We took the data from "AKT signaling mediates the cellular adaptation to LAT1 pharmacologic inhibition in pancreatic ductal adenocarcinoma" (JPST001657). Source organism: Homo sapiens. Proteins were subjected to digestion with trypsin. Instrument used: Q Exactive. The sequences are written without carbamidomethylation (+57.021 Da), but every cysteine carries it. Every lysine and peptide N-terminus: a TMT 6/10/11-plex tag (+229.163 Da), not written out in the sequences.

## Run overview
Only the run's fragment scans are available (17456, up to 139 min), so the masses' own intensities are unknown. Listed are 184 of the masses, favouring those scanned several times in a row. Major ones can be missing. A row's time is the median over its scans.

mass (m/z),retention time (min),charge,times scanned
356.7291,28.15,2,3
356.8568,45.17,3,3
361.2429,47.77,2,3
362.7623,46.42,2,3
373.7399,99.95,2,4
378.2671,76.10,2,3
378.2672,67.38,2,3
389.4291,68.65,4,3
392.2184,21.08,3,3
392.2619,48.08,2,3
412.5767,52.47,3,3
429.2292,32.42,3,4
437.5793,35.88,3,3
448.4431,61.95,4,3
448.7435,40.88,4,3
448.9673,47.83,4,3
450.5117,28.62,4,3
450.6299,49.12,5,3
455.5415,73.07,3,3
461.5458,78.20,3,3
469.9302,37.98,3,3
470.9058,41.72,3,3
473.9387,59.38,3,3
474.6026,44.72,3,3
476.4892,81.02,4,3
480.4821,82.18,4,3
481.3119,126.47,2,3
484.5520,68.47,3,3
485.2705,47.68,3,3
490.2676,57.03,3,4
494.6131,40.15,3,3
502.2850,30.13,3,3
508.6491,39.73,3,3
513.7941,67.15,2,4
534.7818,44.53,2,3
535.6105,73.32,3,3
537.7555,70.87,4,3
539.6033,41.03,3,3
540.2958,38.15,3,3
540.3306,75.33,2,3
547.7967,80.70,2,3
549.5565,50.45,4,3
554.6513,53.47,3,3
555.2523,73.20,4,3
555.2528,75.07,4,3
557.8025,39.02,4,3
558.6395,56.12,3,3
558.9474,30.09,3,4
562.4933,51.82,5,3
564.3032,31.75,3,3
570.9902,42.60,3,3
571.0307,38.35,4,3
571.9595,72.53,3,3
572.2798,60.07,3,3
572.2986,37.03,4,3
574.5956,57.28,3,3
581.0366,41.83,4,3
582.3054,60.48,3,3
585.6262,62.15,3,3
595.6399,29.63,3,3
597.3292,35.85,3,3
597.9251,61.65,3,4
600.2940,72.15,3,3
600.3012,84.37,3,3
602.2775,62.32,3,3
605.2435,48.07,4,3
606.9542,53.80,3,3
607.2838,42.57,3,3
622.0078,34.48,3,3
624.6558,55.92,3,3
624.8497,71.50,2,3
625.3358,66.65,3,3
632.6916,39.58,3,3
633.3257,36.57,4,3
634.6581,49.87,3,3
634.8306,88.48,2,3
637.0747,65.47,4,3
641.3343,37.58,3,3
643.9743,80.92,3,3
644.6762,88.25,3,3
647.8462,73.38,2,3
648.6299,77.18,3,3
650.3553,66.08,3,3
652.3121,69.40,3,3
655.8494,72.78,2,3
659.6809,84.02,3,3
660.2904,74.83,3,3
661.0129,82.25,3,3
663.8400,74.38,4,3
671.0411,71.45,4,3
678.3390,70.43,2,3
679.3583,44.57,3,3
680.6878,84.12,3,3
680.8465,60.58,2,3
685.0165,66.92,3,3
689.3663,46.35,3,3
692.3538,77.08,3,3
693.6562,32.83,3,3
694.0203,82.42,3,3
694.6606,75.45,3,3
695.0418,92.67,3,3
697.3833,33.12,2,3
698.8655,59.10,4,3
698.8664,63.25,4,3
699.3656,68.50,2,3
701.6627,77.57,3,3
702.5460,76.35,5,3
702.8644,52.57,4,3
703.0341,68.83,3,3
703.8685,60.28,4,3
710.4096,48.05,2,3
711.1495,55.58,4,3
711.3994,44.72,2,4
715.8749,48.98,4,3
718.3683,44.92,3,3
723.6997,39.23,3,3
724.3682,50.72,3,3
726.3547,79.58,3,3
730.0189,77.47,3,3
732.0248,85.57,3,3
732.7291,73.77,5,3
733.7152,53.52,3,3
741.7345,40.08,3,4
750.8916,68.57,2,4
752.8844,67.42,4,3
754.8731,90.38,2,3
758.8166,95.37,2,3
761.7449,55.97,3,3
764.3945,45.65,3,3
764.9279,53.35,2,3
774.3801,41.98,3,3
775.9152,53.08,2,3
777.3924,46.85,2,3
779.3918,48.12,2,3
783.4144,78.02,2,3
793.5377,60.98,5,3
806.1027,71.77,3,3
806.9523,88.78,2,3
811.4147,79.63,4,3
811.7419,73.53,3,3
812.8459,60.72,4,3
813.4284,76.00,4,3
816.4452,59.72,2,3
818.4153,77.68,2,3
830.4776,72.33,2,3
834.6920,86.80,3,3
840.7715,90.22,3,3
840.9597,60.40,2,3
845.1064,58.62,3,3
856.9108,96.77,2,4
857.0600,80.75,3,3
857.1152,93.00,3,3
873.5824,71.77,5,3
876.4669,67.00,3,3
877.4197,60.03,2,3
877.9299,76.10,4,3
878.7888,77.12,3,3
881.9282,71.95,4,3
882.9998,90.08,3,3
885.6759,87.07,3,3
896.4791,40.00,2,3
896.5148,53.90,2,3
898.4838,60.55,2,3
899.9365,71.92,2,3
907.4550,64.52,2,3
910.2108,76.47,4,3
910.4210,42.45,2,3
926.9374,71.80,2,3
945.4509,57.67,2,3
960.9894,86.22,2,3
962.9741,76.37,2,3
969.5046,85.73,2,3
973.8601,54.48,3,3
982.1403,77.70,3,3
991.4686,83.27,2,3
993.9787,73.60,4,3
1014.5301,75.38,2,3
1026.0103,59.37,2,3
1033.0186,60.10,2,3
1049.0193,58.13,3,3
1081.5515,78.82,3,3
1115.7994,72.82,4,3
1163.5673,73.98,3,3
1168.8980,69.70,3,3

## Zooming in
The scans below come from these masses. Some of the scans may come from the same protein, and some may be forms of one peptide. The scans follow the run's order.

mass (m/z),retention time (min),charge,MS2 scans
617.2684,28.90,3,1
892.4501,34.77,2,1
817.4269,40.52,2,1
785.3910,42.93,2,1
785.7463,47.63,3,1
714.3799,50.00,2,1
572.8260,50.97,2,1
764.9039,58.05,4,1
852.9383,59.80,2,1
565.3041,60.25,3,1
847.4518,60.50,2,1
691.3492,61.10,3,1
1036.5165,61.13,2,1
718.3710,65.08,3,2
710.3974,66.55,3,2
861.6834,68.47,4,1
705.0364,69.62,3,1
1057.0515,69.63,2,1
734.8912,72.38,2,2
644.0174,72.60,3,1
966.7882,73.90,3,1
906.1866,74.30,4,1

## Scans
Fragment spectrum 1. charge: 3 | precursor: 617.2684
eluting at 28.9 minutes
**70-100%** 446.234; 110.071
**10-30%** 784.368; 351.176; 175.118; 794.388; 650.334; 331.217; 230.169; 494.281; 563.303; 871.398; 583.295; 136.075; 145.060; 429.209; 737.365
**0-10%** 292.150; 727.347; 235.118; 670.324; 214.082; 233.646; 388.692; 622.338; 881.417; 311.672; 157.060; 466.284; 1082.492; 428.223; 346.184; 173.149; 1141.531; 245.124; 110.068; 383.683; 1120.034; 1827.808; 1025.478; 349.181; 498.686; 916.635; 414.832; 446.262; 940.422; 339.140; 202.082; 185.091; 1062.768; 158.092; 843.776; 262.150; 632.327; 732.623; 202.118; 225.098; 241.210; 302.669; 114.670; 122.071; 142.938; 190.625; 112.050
Assignment: TYS[+79.9663]SSGSSGGSHPSSR
Chance of being right: 50%
Alternative assignments: TYSSSGS[+79.9663]SGGSHPSSR (confidence 25%); TYSS[+79.9663]SGSSGGSHPSSR (confidence 15%); TYSSS[+79.9663]GSSGGSHPSSR (confidence 10%)
From: Abl interactor 2 (ABI2, Q9NYB9)
Assigned peaks for the leading candidate:
m/z 110.07: immonium H
m/z 136.08: immonium Y
m/z 145.06: internal SG
m/z 158.09: y1-NH3
m/z 175.12: y1
m/z 185.09: internal PS
m/z 202.08: internal SGG
m/z 225.10: internal SH
m/z 230.17: cleaved tag
m/z 235.12: internal HP
m/z 245.12: y2-NH3
m/z 262.15: y2
m/z 292.15: y5 2+
m/z 331.22: b1
m/z 339.14: internal GGSH
m/z 349.18: y3
m/z 383.68: y8-H2O 2+
m/z 428.22: y4-H2O
m/z 429.21: y4-NH3
m/z 446.23: y4
m/z 466.28: a2
m/z 494.28: b2
m/z 563.30: b3-H3PO4
m/z 583.30: y5
m/z 650.33: b4-H3PO4
m/z 670.32: y6
m/z 727.35: y7
m/z 737.37: b5-H3PO4
m/z 784.37: y8
m/z 794.39: b6-H3PO4
m/z 871.40: y9
m/z 881.42: b7-H3PO4
m/z 940.42: y10-H2O
m/z 1025.48: b9-H3PO4
m/z 1082.49: b10-H3PO4

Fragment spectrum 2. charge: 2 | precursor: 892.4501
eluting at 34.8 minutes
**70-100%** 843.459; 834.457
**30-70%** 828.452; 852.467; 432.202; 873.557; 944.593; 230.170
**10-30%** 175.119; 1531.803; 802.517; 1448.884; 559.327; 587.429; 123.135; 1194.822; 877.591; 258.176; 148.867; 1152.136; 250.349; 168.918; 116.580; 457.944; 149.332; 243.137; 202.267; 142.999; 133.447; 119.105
Assignment: KSQAAPGSS[+79.9663]PCR
Chance of being right: 90%
Alternative assignments: KSQAAPGS[+79.9663]SPCR (confidence 10%)
From: Actin filament-associated protein 1 (AFAP1, Q8N556)
Assigned peaks for the leading candidate:
m/z 175.12: y1
m/z 230.17: cleaved tag
m/z 432.20: y3
m/z 587.43: b1
m/z 802.52: b3
m/z 843.46: prec-H3PO4 2+
m/z 873.56: b4
m/z 944.59: b5

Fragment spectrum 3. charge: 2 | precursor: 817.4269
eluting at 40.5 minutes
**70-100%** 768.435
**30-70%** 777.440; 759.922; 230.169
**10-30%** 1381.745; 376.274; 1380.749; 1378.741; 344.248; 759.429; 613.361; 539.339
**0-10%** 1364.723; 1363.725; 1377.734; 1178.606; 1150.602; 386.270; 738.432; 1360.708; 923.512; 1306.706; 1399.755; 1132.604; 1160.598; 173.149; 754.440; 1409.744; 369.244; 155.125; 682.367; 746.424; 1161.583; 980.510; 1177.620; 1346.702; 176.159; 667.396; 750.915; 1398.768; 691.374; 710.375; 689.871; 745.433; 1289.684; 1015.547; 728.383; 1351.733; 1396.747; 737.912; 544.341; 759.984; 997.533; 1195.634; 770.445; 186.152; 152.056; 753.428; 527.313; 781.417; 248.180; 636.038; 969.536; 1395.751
Assignment: RTGS[+79.9663]NAAQYK
Chance of being right: 98%
From: Actin filament-associated protein 1 (AFAP1, Q8N556)
Assigned peaks:
m/z 230.17: cleaved tag
m/z 376.27: y1
m/z 386.27: b1
m/z 527.31: b3-NH3
m/z 539.34: y2
m/z 544.34: b3
m/z 613.36: b4-H3PO4
m/z 667.40: y3
m/z 738.43: y4
m/z 768.44: prec-H3PO4 2+
m/z 923.51: y6
m/z 997.53: b8-H3PO4
m/z 1150.60: y9-H3PO4
m/z 1160.60: b9-H3PO4

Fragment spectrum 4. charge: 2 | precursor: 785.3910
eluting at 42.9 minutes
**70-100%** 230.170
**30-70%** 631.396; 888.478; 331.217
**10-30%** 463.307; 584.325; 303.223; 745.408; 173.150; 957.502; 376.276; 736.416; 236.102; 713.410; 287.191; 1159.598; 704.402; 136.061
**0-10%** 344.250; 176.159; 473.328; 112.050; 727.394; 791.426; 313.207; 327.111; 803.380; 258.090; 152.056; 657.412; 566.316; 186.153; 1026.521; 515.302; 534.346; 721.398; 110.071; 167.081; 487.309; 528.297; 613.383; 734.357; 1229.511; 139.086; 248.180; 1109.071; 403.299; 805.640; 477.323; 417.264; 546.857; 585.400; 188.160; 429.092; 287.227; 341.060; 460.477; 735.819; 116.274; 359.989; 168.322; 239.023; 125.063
Assignment: TPSS[+79.9663]PCPASK
Chance of being right: 99%
From: Inner centromere protein (INCENP, Q9NQS7)
Assigned peaks:
m/z 230.17: cleaved tag
m/z 303.22: a1
m/z 331.22: b1
m/z 376.28: y1
m/z 463.31: y2
m/z 487.31: a3
m/z 515.30: b3
m/z 534.35: y3
m/z 584.33: b4-H3PO4
m/z 613.38: y4-H2O
m/z 631.40: y4
m/z 791.43: y5
m/z 888.48: y6
m/z 957.50: y7-H3PO4

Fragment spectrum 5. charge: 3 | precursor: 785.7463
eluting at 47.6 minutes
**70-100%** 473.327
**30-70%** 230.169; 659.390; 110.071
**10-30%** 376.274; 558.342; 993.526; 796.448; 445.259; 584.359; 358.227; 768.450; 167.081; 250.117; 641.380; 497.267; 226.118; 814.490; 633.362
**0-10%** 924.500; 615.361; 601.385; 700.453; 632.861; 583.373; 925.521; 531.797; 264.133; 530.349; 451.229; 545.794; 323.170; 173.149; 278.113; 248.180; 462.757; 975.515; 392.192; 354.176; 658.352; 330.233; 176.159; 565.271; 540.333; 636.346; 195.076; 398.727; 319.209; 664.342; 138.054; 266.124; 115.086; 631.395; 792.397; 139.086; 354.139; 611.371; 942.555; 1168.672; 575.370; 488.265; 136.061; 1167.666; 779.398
Assignment: QSLTHQS[+79.9663]PPQQNVQPK
Chance of being right: 99%
From: Bromodomain-containing protein 4 (BRD4, O60885)
Assigned peaks:
m/z 110.07: immonium H
m/z 226.12: internal PQ
m/z 230.17: cleaved tag
m/z 266.12: internal HQ
m/z 323.17: internal PPQ
m/z 330.23: a1
m/z 354.18: internal PQQ
m/z 358.23: b1
m/z 376.27: y1
m/z 398.73: b5 2+
m/z 445.26: b2
m/z 451.23: internal PPQQ
m/z 462.76: b6 2+
m/z 473.33: y2
m/z 497.27: b7-H3PO4 2+
m/z 530.35: a3
m/z 540.33: b3-H2O
m/z 545.79: b8-H3PO4 2+
m/z 558.34: b3
m/z 565.27: internal PPQQN
m/z 583.37: y3-H2O
m/z 584.36: y3-NH3
m/z 601.39: y3
m/z 631.40: a4
m/z 632.86: y9 2+
m/z 633.36: y9 2+ isotope
m/z 641.38: b4-H2O
m/z 658.35: b10-H3PO4 2+
m/z 659.39: b4
m/z 664.34: internal PPQQNV
m/z 700.45: y4
m/z 768.45: a5
m/z 779.40: b12-H3PO4 2+
m/z 796.45: b5
m/z 814.49: y5
m/z 924.50: b6
m/z 925.52: y6-NH3
m/z 942.56: y6
m/z 993.53: b7-H3PO4
m/z 1167.67: y8
m/z 1168.67: y8 isotope

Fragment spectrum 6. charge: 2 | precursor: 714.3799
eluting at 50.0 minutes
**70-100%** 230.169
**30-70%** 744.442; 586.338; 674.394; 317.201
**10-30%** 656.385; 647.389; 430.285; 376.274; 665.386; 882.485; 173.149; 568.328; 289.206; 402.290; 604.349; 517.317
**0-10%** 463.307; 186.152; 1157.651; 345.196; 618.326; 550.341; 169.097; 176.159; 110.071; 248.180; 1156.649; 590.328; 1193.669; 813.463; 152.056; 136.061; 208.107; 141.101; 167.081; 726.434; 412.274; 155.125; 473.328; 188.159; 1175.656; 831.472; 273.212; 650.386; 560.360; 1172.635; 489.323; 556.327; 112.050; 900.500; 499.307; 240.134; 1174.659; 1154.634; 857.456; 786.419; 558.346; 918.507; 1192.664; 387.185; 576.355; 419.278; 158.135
Assignment: SLSS[+79.9663]PPSSK
Chance of being right: 98%
From: Nuclear factor 1 B-type (NFIB, O00712)
Assigned peaks:
m/z 230.17: cleaved tag
m/z 289.21: a1
m/z 317.20: b1
m/z 376.27: y1
m/z 402.29: a2
m/z 412.27: b2-H2O
m/z 430.29: b2
m/z 463.31: y2
m/z 489.32: a3
m/z 499.31: b3-H2O
m/z 517.32: b3
m/z 550.34: y3
m/z 586.34: b4-H3PO4
m/z 647.39: y4
m/z 665.39: prec-H3PO4 2+
m/z 726.43: y5-H2O
m/z 744.44: y5
m/z 813.46: y6-H3PO4
m/z 900.50: y7-H3PO4

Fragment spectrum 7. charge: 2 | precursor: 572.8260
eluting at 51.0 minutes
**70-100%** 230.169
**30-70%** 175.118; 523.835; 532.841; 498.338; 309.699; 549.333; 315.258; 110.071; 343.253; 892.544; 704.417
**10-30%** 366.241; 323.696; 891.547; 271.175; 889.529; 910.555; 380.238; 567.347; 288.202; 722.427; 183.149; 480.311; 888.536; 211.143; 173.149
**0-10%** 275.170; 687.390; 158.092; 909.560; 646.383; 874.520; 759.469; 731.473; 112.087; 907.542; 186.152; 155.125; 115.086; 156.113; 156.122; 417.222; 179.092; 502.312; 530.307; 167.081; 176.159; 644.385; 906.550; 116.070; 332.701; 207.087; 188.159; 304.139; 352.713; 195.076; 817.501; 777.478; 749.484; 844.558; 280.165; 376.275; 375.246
Assignment: IHS[+79.9663]PIIR
Chance of being right: 99%
From: Bromodomain-containing protein 4 (BRD4, O60885)
Assigned peaks:
m/z 110.07: immonium H
m/z 112.09: immonium R-NH3
m/z 158.09: y1-NH3
m/z 175.12: y1
m/z 183.15: internal PI-CO
m/z 211.14: internal PI
m/z 230.17: cleaved tag
m/z 271.18: y2-NH3
m/z 288.20: y2
m/z 315.26: a1
m/z 323.70: b4-H3PO4 2+
m/z 343.25: b1
m/z 352.71: y6-H3PO4 2+
m/z 380.24: b5-H3PO4 2+
m/z 480.31: b2
m/z 498.34: y4
m/z 523.84: prec-H3PO4 2+
m/z 549.33: b3-H3PO4
m/z 646.38: b4-H3PO4
m/z 704.42: y6-H3PO4
m/z 759.47: b5-H3PO4

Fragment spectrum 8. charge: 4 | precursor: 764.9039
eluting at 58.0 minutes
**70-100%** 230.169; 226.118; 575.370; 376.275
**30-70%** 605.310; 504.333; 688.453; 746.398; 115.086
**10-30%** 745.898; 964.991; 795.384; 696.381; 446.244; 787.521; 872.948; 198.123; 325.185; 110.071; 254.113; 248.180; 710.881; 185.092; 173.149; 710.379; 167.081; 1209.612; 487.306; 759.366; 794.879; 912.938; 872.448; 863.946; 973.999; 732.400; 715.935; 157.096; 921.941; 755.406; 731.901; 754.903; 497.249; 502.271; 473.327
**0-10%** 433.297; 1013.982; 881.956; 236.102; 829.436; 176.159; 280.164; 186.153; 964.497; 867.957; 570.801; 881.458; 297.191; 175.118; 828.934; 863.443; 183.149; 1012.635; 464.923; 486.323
Assignment: TDSQSVRHS[+79.9663]PIAPSSPSPQVLAQK via the M+1 peak
Chance of being right: 95%
From: Inner centromere protein (INCENP, Q9NQS7)
Assigned peaks:
m/z 110.07: immonium H
m/z 157.10: internal PS-CO
m/z 167.08: internal PS-H2O
m/z 185.09: internal PS
m/z 198.12: internal PQ-CO
m/z 226.12: internal PQ
m/z 230.17: cleaved tag
m/z 325.19: internal PQV
m/z 376.28: y1
m/z 446.24: b2
m/z 486.32: y2-H2O
m/z 487.31: y2-NH3
m/z 502.27: b7 2+
m/z 504.33: y2
m/z 570.80: b8 2+
m/z 575.37: y3
m/z 605.31: b9-H3PO4 2+
m/z 688.45: y4
m/z 710.38: b11-H3PO4 2+
m/z 710.88: b11-H3PO4 2+ isotope
m/z 745.90: b12-H3PO4 2+
m/z 746.40: b12-H3PO4 2+ isotope
m/z 759.37: b11 2+
m/z 787.52: y5
m/z 794.88: b12 2+
m/z 795.38: b12 2+ isotope
m/z 881.46: b15-H3PO4 2+
m/z 881.96: b15-H3PO4 2+ isotope
m/z 1012.64: y7
m/z 1209.61: b9-H3PO4

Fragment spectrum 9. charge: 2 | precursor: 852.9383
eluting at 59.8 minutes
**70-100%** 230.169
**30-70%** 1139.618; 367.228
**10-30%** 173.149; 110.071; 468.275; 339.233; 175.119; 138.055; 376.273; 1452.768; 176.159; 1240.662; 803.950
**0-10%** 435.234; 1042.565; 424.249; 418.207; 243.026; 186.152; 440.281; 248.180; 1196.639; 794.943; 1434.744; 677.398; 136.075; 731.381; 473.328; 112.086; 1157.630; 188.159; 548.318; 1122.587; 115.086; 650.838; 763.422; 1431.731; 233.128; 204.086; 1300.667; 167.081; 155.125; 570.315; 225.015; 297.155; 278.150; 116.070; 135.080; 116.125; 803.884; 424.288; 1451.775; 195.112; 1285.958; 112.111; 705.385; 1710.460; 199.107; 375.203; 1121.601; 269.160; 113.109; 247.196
Assignment: HTPPTIGGS[+79.9663]LPYR
Chance of being right: 95%
From: Abl interactor 2 (ABI2, Q9NYB9)
Assigned peaks:
m/z 110.07: immonium H
m/z 112.09: immonium R-NH3
m/z 136.08: immonium Y
m/z 175.12: y1
m/z 230.17: cleaved tag
m/z 339.23: a1
m/z 367.23: b1
m/z 418.21: y3-NH3
m/z 435.23: y3
m/z 440.28: a2
m/z 468.28: b2
m/z 548.32: y4
m/z 570.32: y11-H3PO4 2+
m/z 731.38: y7-H3PO4
m/z 763.42: b5
m/z 803.95: prec-H3PO4 2+
m/z 1042.57: y10-H3PO4
m/z 1139.62: y11-H3PO4
m/z 1240.66: y12-H3PO4

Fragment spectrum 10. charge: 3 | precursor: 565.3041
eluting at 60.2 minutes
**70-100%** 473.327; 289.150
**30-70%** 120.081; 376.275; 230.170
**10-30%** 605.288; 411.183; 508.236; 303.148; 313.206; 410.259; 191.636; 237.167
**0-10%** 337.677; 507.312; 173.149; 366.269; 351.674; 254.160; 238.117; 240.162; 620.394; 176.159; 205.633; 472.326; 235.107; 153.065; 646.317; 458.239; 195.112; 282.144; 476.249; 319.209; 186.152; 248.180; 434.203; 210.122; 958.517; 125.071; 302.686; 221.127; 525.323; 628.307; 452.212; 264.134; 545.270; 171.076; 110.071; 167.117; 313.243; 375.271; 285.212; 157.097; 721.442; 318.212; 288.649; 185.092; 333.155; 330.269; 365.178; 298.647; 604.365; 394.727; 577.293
Assignment: T[+79.9663]PPPPSSTFPK
Chance of being right: 99%
From: Pleckstrin homology-like domain family B member 2 (PHLDB2, Q86SQ0)
Assigned peaks:
m/z 120.08: immonium F
m/z 157.10: internal PS-CO
m/z 167.12: internal PP-CO
m/z 185.09: internal PS
m/z 195.11: internal PP
m/z 230.17: cleaved tag
m/z 237.17: y2 2+
m/z 264.13: internal PPS-H2O
m/z 282.14: internal PPS
m/z 376.28: y1
m/z 410.26: b2-H3PO4
m/z 411.18: b1
m/z 473.33: y2
m/z 476.25: internal PPPPS
m/z 507.31: b3-H3PO4
m/z 508.24: b2
m/z 577.29: a3
m/z 604.37: b4-H3PO4
m/z 605.29: b3
m/z 620.39: y3
m/z 721.44: y4

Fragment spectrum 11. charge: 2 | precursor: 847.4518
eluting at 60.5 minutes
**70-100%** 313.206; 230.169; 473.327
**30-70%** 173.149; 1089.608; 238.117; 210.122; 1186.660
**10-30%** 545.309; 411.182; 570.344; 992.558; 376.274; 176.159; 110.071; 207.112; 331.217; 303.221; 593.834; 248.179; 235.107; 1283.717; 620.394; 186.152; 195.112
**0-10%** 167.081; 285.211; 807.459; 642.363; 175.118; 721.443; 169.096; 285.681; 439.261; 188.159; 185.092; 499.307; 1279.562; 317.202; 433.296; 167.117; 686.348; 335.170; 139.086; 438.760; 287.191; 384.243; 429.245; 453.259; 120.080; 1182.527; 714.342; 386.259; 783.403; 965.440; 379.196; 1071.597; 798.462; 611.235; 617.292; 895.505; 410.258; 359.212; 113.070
The same neutral mass as scan 10, at another charge and at about the same time. The peaks in common include that scan's b1, y1, y2, y3 and y4.
Assignment: T[+79.9663]PPPPSSTFPK
Chance of being right: 99%
From: Pleckstrin homology-like domain family B member 2 (PHLDB2, Q86SQ0)
Assigned peaks:
m/z 120.08: immonium F
m/z 230.17: cleaved tag
m/z 376.27: y1
m/z 379.20: internal PPPS
m/z 410.26: b2-H3PO4
m/z 411.18: b1
m/z 473.33: y2
m/z 545.31: y8 2+
m/z 593.83: y9 2+
m/z 617.29: internal PPSSTF
m/z 620.39: y3
m/z 642.36: y10 2+
m/z 721.44: y4
m/z 798.46: prec-H3PO4 2+
m/z 895.51: y6
m/z 992.56: y7
m/z 1071.60: y8-H2O
m/z 1089.61: y8
m/z 1186.66: y9
m/z 1283.72: y10

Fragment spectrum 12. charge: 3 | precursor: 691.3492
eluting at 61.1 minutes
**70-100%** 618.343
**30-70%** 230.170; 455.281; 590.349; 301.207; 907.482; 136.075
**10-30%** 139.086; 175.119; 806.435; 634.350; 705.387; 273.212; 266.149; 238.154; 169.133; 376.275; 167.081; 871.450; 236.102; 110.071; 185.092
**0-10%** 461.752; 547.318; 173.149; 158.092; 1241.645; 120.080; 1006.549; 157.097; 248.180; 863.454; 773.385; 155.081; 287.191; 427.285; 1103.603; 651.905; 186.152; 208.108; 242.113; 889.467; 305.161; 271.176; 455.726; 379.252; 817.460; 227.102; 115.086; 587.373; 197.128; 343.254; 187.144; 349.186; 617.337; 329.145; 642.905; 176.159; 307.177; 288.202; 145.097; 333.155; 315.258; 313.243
Assignment: APGYPSS[+79.9663]PVTTASGTTLR
Chance of being right: 75%
Alternative assignments: APGYPS[+79.9663]SPVTTASGTTLR (confidence 25%)
From: Chromodomain-helicase-DNA-binding protein 8 (CHD8, Q9HCK8)
Assigned peaks for the leading candidate:
m/z 136.08: immonium Y
m/z 155.08: internal PG
m/z 157.10: internal PS-CO
m/z 158.09: y1-NH3
m/z 167.08: internal PS-H2O
m/z 169.13: internal PV-CO
m/z 175.12: y1
m/z 185.09: internal PS
m/z 197.13: internal PV
m/z 230.17: cleaved tag
m/z 271.18: y2-NH3
m/z 273.21: a1
m/z 288.20: y2
m/z 301.21: b1
m/z 427.29: a3
m/z 455.28: b3
m/z 547.32: y5
m/z 590.35: a4
m/z 618.34: b4
m/z 634.35: y6
m/z 705.39: y7
m/z 806.44: y8
m/z 871.45: b7-H3PO4
m/z 889.47: y9-H2O
m/z 907.48: y9
m/z 1006.55: y10
m/z 1103.60: y11

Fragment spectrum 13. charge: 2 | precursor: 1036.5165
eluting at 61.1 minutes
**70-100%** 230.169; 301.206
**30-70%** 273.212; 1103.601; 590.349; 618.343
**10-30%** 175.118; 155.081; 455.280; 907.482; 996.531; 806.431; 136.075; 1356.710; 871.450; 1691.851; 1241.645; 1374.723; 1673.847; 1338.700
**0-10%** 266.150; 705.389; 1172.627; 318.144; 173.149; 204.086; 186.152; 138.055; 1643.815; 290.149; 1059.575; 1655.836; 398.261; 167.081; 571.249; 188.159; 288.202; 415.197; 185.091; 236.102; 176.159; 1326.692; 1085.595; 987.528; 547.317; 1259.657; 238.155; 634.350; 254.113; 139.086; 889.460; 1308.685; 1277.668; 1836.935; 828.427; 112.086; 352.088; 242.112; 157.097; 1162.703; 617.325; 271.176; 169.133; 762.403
Assignment: APGYPSS[+79.9663]PVTTASGTTLR
Chance of being right: 95%
From: Chromodomain-helicase-DNA-binding protein 8 (CHD8, Q9HCK8)
Assigned peaks:
m/z 112.09: immonium R-NH3
m/z 136.08: immonium Y
m/z 155.08: internal PG
m/z 157.10: internal PS-CO
m/z 167.08: internal PS-H2O
m/z 175.12: y1
m/z 185.09: internal PS
m/z 230.17: cleaved tag
m/z 271.18: y2-NH3
m/z 273.21: a1
m/z 288.20: y2
m/z 301.21: b1
m/z 318.14: internal PGY
m/z 352.09: internal PSS[+79.9663]
m/z 398.26: b2
m/z 415.20: internal PGYP
m/z 455.28: b3
m/z 547.32: y5
m/z 590.35: a4
m/z 617.33: y6-NH3
m/z 618.34: b4
m/z 634.35: y6
m/z 705.39: y7
m/z 806.43: y8
m/z 871.45: b7-H3PO4
m/z 907.48: y9
m/z 987.53: prec-H3PO4 2+
m/z 1085.60: y11-H2O
m/z 1103.60: y11
m/z 1172.63: y12-H3PO4
m/z 1259.66: y13-H3PO4
m/z 1356.71: y14-H3PO4
m/z 1673.85: y17-H3PO4

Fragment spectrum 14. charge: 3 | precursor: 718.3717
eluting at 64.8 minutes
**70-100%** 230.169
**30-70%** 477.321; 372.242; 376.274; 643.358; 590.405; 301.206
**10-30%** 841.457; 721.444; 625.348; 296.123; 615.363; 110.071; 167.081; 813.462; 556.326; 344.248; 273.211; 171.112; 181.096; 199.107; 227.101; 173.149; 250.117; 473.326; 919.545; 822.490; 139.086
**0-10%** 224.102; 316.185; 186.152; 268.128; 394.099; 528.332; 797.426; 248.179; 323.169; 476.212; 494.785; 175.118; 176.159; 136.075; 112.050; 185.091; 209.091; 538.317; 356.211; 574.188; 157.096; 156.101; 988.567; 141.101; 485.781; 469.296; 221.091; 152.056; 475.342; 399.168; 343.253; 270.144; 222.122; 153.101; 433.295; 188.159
Assignment: AAPSSPTPES[+79.9663]PTMLTK
Chance of being right: 99%
From: Inner centromere protein (INCENP, Q9NQS7)
Assigned peaks:
m/z 157.10: internal PS-CO
m/z 167.08: internal PS-H2O
m/z 171.11: internal PT-CO
m/z 181.10: internal PT-H2O
m/z 185.09: internal PS
m/z 199.11: internal PT
m/z 209.09: internal PE-H2O
m/z 227.10: internal PE
m/z 230.17: cleaved tag
m/z 273.21: a1
m/z 301.21: b1
m/z 344.25: a2
m/z 372.24: b2
m/z 376.27: y1
m/z 394.10: internal PES[+79.9663]
m/z 469.30: b3
m/z 477.32: y2
m/z 494.79: y7-H3PO4 2+
m/z 528.33: a4
m/z 538.32: b4-H2O
m/z 556.33: b4
m/z 590.41: y3
m/z 615.36: a5
m/z 625.35: b5-H2O
m/z 643.36: b5
m/z 721.44: y4
m/z 813.46: a7
m/z 822.49: y5
m/z 841.46: b7
m/z 919.55: y6
m/z 988.57: y7-H3PO4

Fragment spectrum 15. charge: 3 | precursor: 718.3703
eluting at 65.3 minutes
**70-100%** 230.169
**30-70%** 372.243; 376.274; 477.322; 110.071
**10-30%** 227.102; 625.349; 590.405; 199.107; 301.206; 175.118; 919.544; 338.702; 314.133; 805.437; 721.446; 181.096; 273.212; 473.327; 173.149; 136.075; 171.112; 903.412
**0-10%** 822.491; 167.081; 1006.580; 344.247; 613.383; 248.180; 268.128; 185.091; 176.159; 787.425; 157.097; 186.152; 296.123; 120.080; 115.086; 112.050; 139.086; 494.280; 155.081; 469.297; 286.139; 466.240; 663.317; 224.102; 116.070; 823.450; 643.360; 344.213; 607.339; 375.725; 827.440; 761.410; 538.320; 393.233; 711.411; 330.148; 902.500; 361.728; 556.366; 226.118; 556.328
The same precursor as scan 14. A modification may sit on another residue here, which would move the fragments between the two sites. Shared peaks include that scan's b4, b5, y1, y2, y3, y4, y5 and y6.
Assignment: AAPSSPT[+79.9663]PESPTMLTK
Chance of being right: 60%
Alternative assignments: AAPSS[+79.9663]PTPESPTMLTK (confidence 35%)
From: Inner centromere protein (INCENP, Q9NQS7)
Assigned peaks for the leading candidate:
m/z 230.17: cleaved tag
m/z 268.13: internal SPT-H2O
m/z 273.21: a1
m/z 286.14: internal SPT
m/z 296.12: internal PES-H2O
m/z 301.21: b1
m/z 314.13: internal PES
m/z 330.15: internal PTM
m/z 344.25: a2
m/z 372.24: b2
m/z 376.27: y1
m/z 469.30: b3
m/z 477.32: y2
m/z 538.32: b4-H2O
m/z 556.33: b4
m/z 590.41: y3
m/z 625.35: b5-H2O
m/z 643.36: b5
m/z 721.45: y4
m/z 822.49: y5
m/z 823.45: b7-H3PO4
m/z 903.41: b7-H2O
m/z 919.54: y6
m/z 1006.58: y7

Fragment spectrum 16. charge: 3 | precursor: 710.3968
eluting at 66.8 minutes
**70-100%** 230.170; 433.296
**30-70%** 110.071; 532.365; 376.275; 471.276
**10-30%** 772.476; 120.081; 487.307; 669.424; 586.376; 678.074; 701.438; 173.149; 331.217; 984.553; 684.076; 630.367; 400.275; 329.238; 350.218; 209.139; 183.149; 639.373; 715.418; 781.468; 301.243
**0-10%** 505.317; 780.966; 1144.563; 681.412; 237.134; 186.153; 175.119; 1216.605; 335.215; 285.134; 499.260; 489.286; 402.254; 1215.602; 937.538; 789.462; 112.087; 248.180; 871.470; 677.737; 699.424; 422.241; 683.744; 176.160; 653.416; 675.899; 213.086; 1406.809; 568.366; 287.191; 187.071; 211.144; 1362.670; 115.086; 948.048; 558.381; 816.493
Assignment: TAS[+79.9663]PLPLRPDAPVEK
Chance of being right: 99%
From: Chromodomain-helicase-DNA-binding protein 8 (CHD8, Q9HCK8)
Assigned peaks:
m/z 112.09: immonium R-NH3
m/z 230.17: cleaved tag
m/z 331.22: b1
m/z 376.28: y1
m/z 402.25: b2
m/z 471.28: b3-H3PO4
m/z 487.31: y2-H2O
m/z 505.32: y2
m/z 586.38: y3-H2O
m/z 630.37: b10-H3PO4 2+
m/z 675.90: y10 2+
m/z 677.74: prec-H3PO4 3+
m/z 681.41: b5-H3PO4
m/z 701.44: y4
m/z 772.48: y5
m/z 780.97: y12 2+
m/z 781.47: y12 2+ isotope
m/z 984.55: y7

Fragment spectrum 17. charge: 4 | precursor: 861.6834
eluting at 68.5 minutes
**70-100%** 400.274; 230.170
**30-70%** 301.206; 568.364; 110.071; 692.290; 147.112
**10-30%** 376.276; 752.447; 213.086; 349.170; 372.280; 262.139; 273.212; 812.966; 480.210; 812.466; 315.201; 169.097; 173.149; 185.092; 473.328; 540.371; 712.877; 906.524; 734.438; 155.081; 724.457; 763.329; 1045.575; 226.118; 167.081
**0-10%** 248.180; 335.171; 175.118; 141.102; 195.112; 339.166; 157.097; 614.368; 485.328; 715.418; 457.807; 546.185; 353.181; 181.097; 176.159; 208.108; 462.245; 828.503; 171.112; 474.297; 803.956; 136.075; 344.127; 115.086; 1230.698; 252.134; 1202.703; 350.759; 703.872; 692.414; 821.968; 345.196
Assignment: unknown

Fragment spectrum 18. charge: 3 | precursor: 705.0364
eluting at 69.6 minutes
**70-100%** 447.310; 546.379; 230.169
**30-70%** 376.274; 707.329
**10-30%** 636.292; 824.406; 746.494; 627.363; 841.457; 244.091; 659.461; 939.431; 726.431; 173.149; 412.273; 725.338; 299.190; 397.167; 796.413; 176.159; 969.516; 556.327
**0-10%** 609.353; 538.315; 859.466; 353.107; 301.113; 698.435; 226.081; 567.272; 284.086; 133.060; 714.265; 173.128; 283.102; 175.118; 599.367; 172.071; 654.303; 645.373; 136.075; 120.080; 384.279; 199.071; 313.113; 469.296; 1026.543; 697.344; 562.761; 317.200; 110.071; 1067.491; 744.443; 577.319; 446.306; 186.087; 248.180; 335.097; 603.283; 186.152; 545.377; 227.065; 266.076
Assignment: S[+79.9663]IGSAVDQGNESIVAK
Chance of being right: 99%
From: Rac GTPase-activating protein 1 (RACGAP1, Q9H0H5)
Assigned peaks:
m/z 172.07: internal GN
m/z 186.09: internal QG
m/z 230.17: cleaved tag
m/z 244.09: internal DQ
m/z 301.11: internal DQG
m/z 376.27: y1
m/z 397.17: b1
m/z 412.27: b2-H3PO4
m/z 447.31: y2
m/z 469.30: b3-H3PO4
m/z 546.38: y3
m/z 556.33: b4-H3PO4
m/z 567.27: b3
m/z 627.36: b5-H3PO4
m/z 636.29: b4-H2O
m/z 654.30: b4
m/z 659.46: y4
m/z 697.34: a5
m/z 707.33: b5-H2O
m/z 725.34: b5
m/z 726.43: b6-H3PO4
m/z 746.49: y5
m/z 796.41: a6
m/z 824.41: b6
m/z 841.46: b7-H3PO4
m/z 939.43: b7
m/z 969.52: b8-H3PO4
m/z 1026.54: b9-H3PO4
m/z 1067.49: b8

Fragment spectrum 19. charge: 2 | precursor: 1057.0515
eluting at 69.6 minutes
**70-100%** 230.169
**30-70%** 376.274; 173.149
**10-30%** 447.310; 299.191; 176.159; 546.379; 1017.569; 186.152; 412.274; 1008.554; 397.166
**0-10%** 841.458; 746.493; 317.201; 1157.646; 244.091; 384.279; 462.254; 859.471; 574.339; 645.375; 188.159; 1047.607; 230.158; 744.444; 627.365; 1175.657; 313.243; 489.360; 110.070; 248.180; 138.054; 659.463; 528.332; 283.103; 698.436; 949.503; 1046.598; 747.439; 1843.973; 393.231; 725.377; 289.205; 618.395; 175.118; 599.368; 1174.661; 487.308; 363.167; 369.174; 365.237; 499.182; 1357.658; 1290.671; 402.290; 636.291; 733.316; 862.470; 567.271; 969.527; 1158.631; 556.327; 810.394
The same neutral mass as scan 18, in a different charge state and at about the same time. The peaks in common include scan 18's b1, b3, y1, y2, y3, y4 and y5.
Assignment: S[+79.9663]IGSAVDQGNESIVAK
Chance of being right: 95%
From: Rac GTPase-activating protein 1 (RACGAP1, Q9H0H5)
Assigned peaks:
m/z 230.17: cleaved tag
m/z 369.17: a1
m/z 376.27: y1
m/z 397.17: b1
m/z 412.27: b2-H3PO4
m/z 447.31: y2
m/z 546.38: y3
m/z 556.33: b4-H3PO4
m/z 567.27: b3
m/z 627.37: b5-H3PO4
m/z 636.29: b4-H2O
m/z 659.46: y4
m/z 746.49: y5
m/z 841.46: b7-H3PO4
m/z 1046.60: y8
m/z 1174.66: y9

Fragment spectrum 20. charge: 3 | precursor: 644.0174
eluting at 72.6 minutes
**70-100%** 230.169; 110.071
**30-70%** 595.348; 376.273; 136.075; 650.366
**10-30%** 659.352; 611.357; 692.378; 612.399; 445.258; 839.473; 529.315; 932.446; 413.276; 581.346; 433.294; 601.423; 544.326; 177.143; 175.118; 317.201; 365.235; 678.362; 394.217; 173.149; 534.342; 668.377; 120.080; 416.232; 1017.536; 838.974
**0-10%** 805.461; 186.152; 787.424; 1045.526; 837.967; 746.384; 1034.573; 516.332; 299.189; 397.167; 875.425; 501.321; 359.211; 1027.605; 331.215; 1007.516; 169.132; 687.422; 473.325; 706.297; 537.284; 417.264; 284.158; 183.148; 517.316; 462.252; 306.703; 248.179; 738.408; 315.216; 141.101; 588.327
Assignment: EGLYLSDT[+79.9663]LPRK
Chance of being right: 98%
From: Pleckstrin homology-like domain family B member 2 (PHLDB2, Q86SQ0)
Assigned peaks:
m/z 136.08: immonium Y
m/z 230.17: cleaved tag
m/z 306.70: y3-NH3 2+
m/z 315.22: y3 2+
m/z 331.22: a1
m/z 359.21: b1
m/z 376.27: y1
m/z 413.28: y5-H3PO4 2+
m/z 416.23: b2
m/z 501.32: a3
m/z 529.32: b3
m/z 611.36: prec-H3PO4 3+
m/z 612.40: y3-NH3
m/z 692.38: b4
m/z 805.46: b5
m/z 1007.52: b7
m/z 1027.61: y7-H3PO4

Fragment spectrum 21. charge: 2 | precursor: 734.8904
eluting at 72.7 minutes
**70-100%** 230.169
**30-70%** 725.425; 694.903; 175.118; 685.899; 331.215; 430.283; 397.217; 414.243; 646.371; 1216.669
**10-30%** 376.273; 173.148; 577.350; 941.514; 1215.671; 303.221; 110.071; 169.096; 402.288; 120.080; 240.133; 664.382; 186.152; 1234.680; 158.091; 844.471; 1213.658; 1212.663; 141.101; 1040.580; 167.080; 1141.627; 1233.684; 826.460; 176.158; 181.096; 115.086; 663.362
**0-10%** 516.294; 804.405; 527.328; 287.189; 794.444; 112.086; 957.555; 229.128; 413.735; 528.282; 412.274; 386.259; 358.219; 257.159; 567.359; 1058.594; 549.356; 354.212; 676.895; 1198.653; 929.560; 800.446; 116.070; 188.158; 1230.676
Assignment: TVFS[+79.9663]PTLPAAR
Chance of being right: 85%
Alternative assignments: TVFSPT[+79.9663]LPAAR (confidence 15%)
From: Zinc finger CCCH-type antiviral protein 1 (ZC3HAV1, Q7Z2W4)
Assigned peaks for the leading candidate:
m/z 112.09: immonium R-NH3
m/z 120.08: immonium F
m/z 141.10: internal PA-CO
m/z 158.09: y1-NH3
m/z 169.10: internal PA
m/z 175.12: y1
m/z 229.13: y2-NH3
m/z 230.17: cleaved tag
m/z 240.13: internal PAA
m/z 303.22: a1
m/z 331.22: b1
m/z 354.21: y7-H2O 2+
m/z 397.22: y4-NH3
m/z 402.29: a2
m/z 412.27: b2-H2O
m/z 414.24: y4
m/z 430.28: b2
m/z 527.33: y5
m/z 549.36: a3
m/z 577.35: b3
m/z 646.37: b4-H3PO4
m/z 685.90: prec-H3PO4 2+
m/z 725.43: y7
m/z 794.44: y8-H3PO4
m/z 844.47: b6-H3PO4
m/z 941.51: y9-H3PO4
m/z 957.56: b7-H3PO4
m/z 1040.58: y10-H3PO4

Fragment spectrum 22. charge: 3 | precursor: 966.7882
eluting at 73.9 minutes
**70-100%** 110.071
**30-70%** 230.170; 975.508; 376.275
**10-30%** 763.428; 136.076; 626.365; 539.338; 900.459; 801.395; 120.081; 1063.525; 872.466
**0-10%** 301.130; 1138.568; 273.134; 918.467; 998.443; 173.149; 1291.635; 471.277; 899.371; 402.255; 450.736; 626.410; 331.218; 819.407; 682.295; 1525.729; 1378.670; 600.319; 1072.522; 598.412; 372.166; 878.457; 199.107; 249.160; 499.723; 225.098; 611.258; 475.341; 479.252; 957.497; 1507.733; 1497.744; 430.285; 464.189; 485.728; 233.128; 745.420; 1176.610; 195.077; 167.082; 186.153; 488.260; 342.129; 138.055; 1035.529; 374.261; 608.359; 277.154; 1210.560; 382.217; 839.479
Assignment: TASES[+79.9663]NVYLN[+0.9840]SFHYPDHSYK
Chance of being right: 80%
Alternative assignments: TAS[+79.9663]ESNVYLNSFHYPDHSYK via the M+1 peak (confidence 10%)
From: Pleckstrin homology-like domain family B member 2 (PHLDB2, Q86SQ0)
Assigned peaks for the leading candidate:
m/z 110.07: immonium H
m/z 120.08: immonium F
m/z 136.08: immonium Y
m/z 225.10: internal HS
m/z 230.17: cleaved tag
m/z 249.16: internal YL-CO
m/z 273.13: internal HY-CO
m/z 277.15: internal YL
m/z 301.13: internal HY
m/z 331.22: b1
m/z 372.17: internal SFH
m/z 374.26: a2
m/z 376.28: y1
m/z 382.22: y4 2+
m/z 402.26: b2
m/z 471.28: b3-H2O
m/z 479.25: y6-H2O 2+
m/z 488.26: y6 2+
m/z 539.34: y2
m/z 600.32: b4-H2O
m/z 608.36: y3-H2O
m/z 626.37: y3
m/z 745.42: y4-H2O
m/z 763.43: y4
m/z 801.40: b6-H3PO4
m/z 878.46: y5
m/z 899.37: b6
m/z 900.46: b7-H3PO4
m/z 957.50: y6-H2O
m/z 975.51: y6
m/z 998.44: b7
m/z 1063.53: b8-H3PO4
m/z 1138.57: y7
m/z 1176.61: b9-H3PO4
m/z 1291.64: b10-H3PO4
m/z 1378.67: b11-H3PO4
m/z 1525.73: b12-H3PO4

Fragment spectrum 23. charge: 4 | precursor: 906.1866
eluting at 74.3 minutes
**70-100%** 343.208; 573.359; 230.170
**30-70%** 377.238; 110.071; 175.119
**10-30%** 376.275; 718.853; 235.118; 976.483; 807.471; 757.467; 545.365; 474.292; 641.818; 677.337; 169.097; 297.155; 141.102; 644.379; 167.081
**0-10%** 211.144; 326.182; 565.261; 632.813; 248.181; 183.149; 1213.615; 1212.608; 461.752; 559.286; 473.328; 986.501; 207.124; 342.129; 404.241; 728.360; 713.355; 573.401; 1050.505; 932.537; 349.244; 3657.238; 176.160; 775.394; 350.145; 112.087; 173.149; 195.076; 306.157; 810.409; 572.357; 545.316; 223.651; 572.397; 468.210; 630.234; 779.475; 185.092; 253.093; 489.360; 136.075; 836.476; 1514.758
Assignment: FPVPHN[+0.9840]GS[+79.9663]SEATLPAQM[+15.9949]STLHVSPPPSADPAR
Chance of being right: 90%
From: PDZ and LIM domain protein 4 (PDLIM4, P50479)
Assigned peaks:
m/z 110.07: immonium H
m/z 112.09: immonium R-NH3
m/z 141.10: internal PA-CO
m/z 167.08: internal SP-H2O
m/z 169.10: internal PA
m/z 175.12: y1
m/z 183.15: internal LP-CO
m/z 185.09: internal SP
m/z 207.12: internal PH-CO
m/z 211.14: internal LP
m/z 230.17: cleaved tag
m/z 235.12: internal PH
m/z 253.09: internal HN[+0.9840]
m/z 297.16: internal PAQ
m/z 326.18: y3-NH3
m/z 343.21: y3
m/z 349.24: a1
m/z 350.15: internal PHN[+0.9840]
m/z 377.24: b1
m/z 404.24: b5 2+
m/z 461.75: b6 2+
m/z 468.21: internal PPSAD
m/z 474.29: b2
m/z 545.37: a3
m/z 565.26: internal PPPSAD
m/z 573.36: b3
m/z 632.81: b10-H3PO4 2+
m/z 713.36: y7
m/z 718.85: b12-H3PO4 2+
m/z 775.39: b13-H3PO4 2+
m/z 779.48: a5
m/z 807.47: b5
m/z 810.41: y8
m/z 976.48: y10-H2O
m/z 1212.61: y12-H2O
m/z 1213.62: y12-H2O isotope
m/z 1514.76: y15-NH3

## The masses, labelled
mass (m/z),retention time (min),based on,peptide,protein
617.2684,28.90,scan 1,TYS[+79.9663]SSGSSGGSHPSSR (site uncertain),ABI2
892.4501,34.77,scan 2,KSQAAPGSS[+79.9663]PCR (site uncertain),AFAP1
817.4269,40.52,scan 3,RTGS[+79.9663]NAAQYK,AFAP1
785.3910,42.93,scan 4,TPSS[+79.9663]PCPASK,INCENP
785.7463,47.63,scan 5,QSLTHQS[+79.9663]PPQQNVQPK,BRD4
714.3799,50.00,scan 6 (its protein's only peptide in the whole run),SLSS[+79.9663]PPSSK,NFIB (rests on one peptide)
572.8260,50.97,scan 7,IHS[+79.9663]PIIR,BRD4
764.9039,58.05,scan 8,TDSQSVRHS[+79.9663]PIAPSSPSPQVLAQK via the M+1 peak,INCENP
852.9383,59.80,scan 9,HTPPTIGGS[+79.9663]LPYR,ABI2
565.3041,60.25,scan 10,T[+79.9663]PPPPSSTFPK,PHLDB2
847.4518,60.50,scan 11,T[+79.9663]PPPPSSTFPK,PHLDB2
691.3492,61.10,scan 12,APGYPSS[+79.9663]PVTTASGTTLR (site uncertain),CHD8
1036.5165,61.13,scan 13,APGYPSS[+79.9663]PVTTASGTTLR,CHD8
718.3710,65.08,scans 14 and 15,AAPSSPTPES[+79.9663]PTMLTK,INCENP
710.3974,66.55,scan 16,TAS[+79.9663]PLPLRPDAPVEK,CHD8
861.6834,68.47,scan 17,no label,-
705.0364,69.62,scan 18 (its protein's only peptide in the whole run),S[+79.9663]IGSAVDQGNESIVAK,RACGAP1 (rests on one peptide)
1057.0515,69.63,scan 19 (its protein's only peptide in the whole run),S[+79.9663]IGSAVDQGNESIVAK,RACGAP1 (rests on one peptide)
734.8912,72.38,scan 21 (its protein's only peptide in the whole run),TVFS[+79.9663]PTLPAAR (site uncertain),ZC3HAV1 (rests on one peptide)
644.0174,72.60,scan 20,EGLYLSDT[+79.9663]LPRK,PHLDB2
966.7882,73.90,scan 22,TASES[+79.9663]NVYLN[+0.9840]SFHYPDHSYK (modification uncertain),PHLDB2
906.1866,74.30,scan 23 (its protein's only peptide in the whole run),FPVPHN[+0.9840]GS[+79.9663]SEATLPAQM[+15.9949]STLHVSPPPSADPAR,PDLIM4 (rests on one peptide)

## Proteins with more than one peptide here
- Scans 1 and 9: 2 peptides of Abl interactor 2 (ABI2, Q9NYB9). These scans cover residues 240-255 and 360-372 of its 513 residues.
- Scans 2 and 3: 2 peptides of Actin filament-associated protein 1 (AFAP1, Q8N556). These scans cover residues 545-554 and 703-714 of its 730 residues.
- Scans 4, 8, 14 and 15: 3 peptides of Inner centromere protein (INCENP, Q9NQS7). These scans cover residues 139-154, 298-321 and 478-487 of its 918 residues.
- Scans 5 and 7: 2 peptides of Bromodomain-containing protein 4 (BRD4, O60885). These scans cover residues 1077-1092 and 1115-1121 of its 1362 residues.
- Scans 10, 11, 20 and 22: 3 peptides of Pleckstrin homology-like domain family B member 2 (PHLDB2, Q86SQ0). These scans cover residues 550-560, 891-902 and 978-997 of its 1253 residues.
- Scans 12, 13 and 16: 2 peptides of Chromodomain-helicase-DNA-binding protein 8 (CHD8, Q9HCK8). These scans cover residues 1993-2007 and 2513-2530 of its 2581 residues.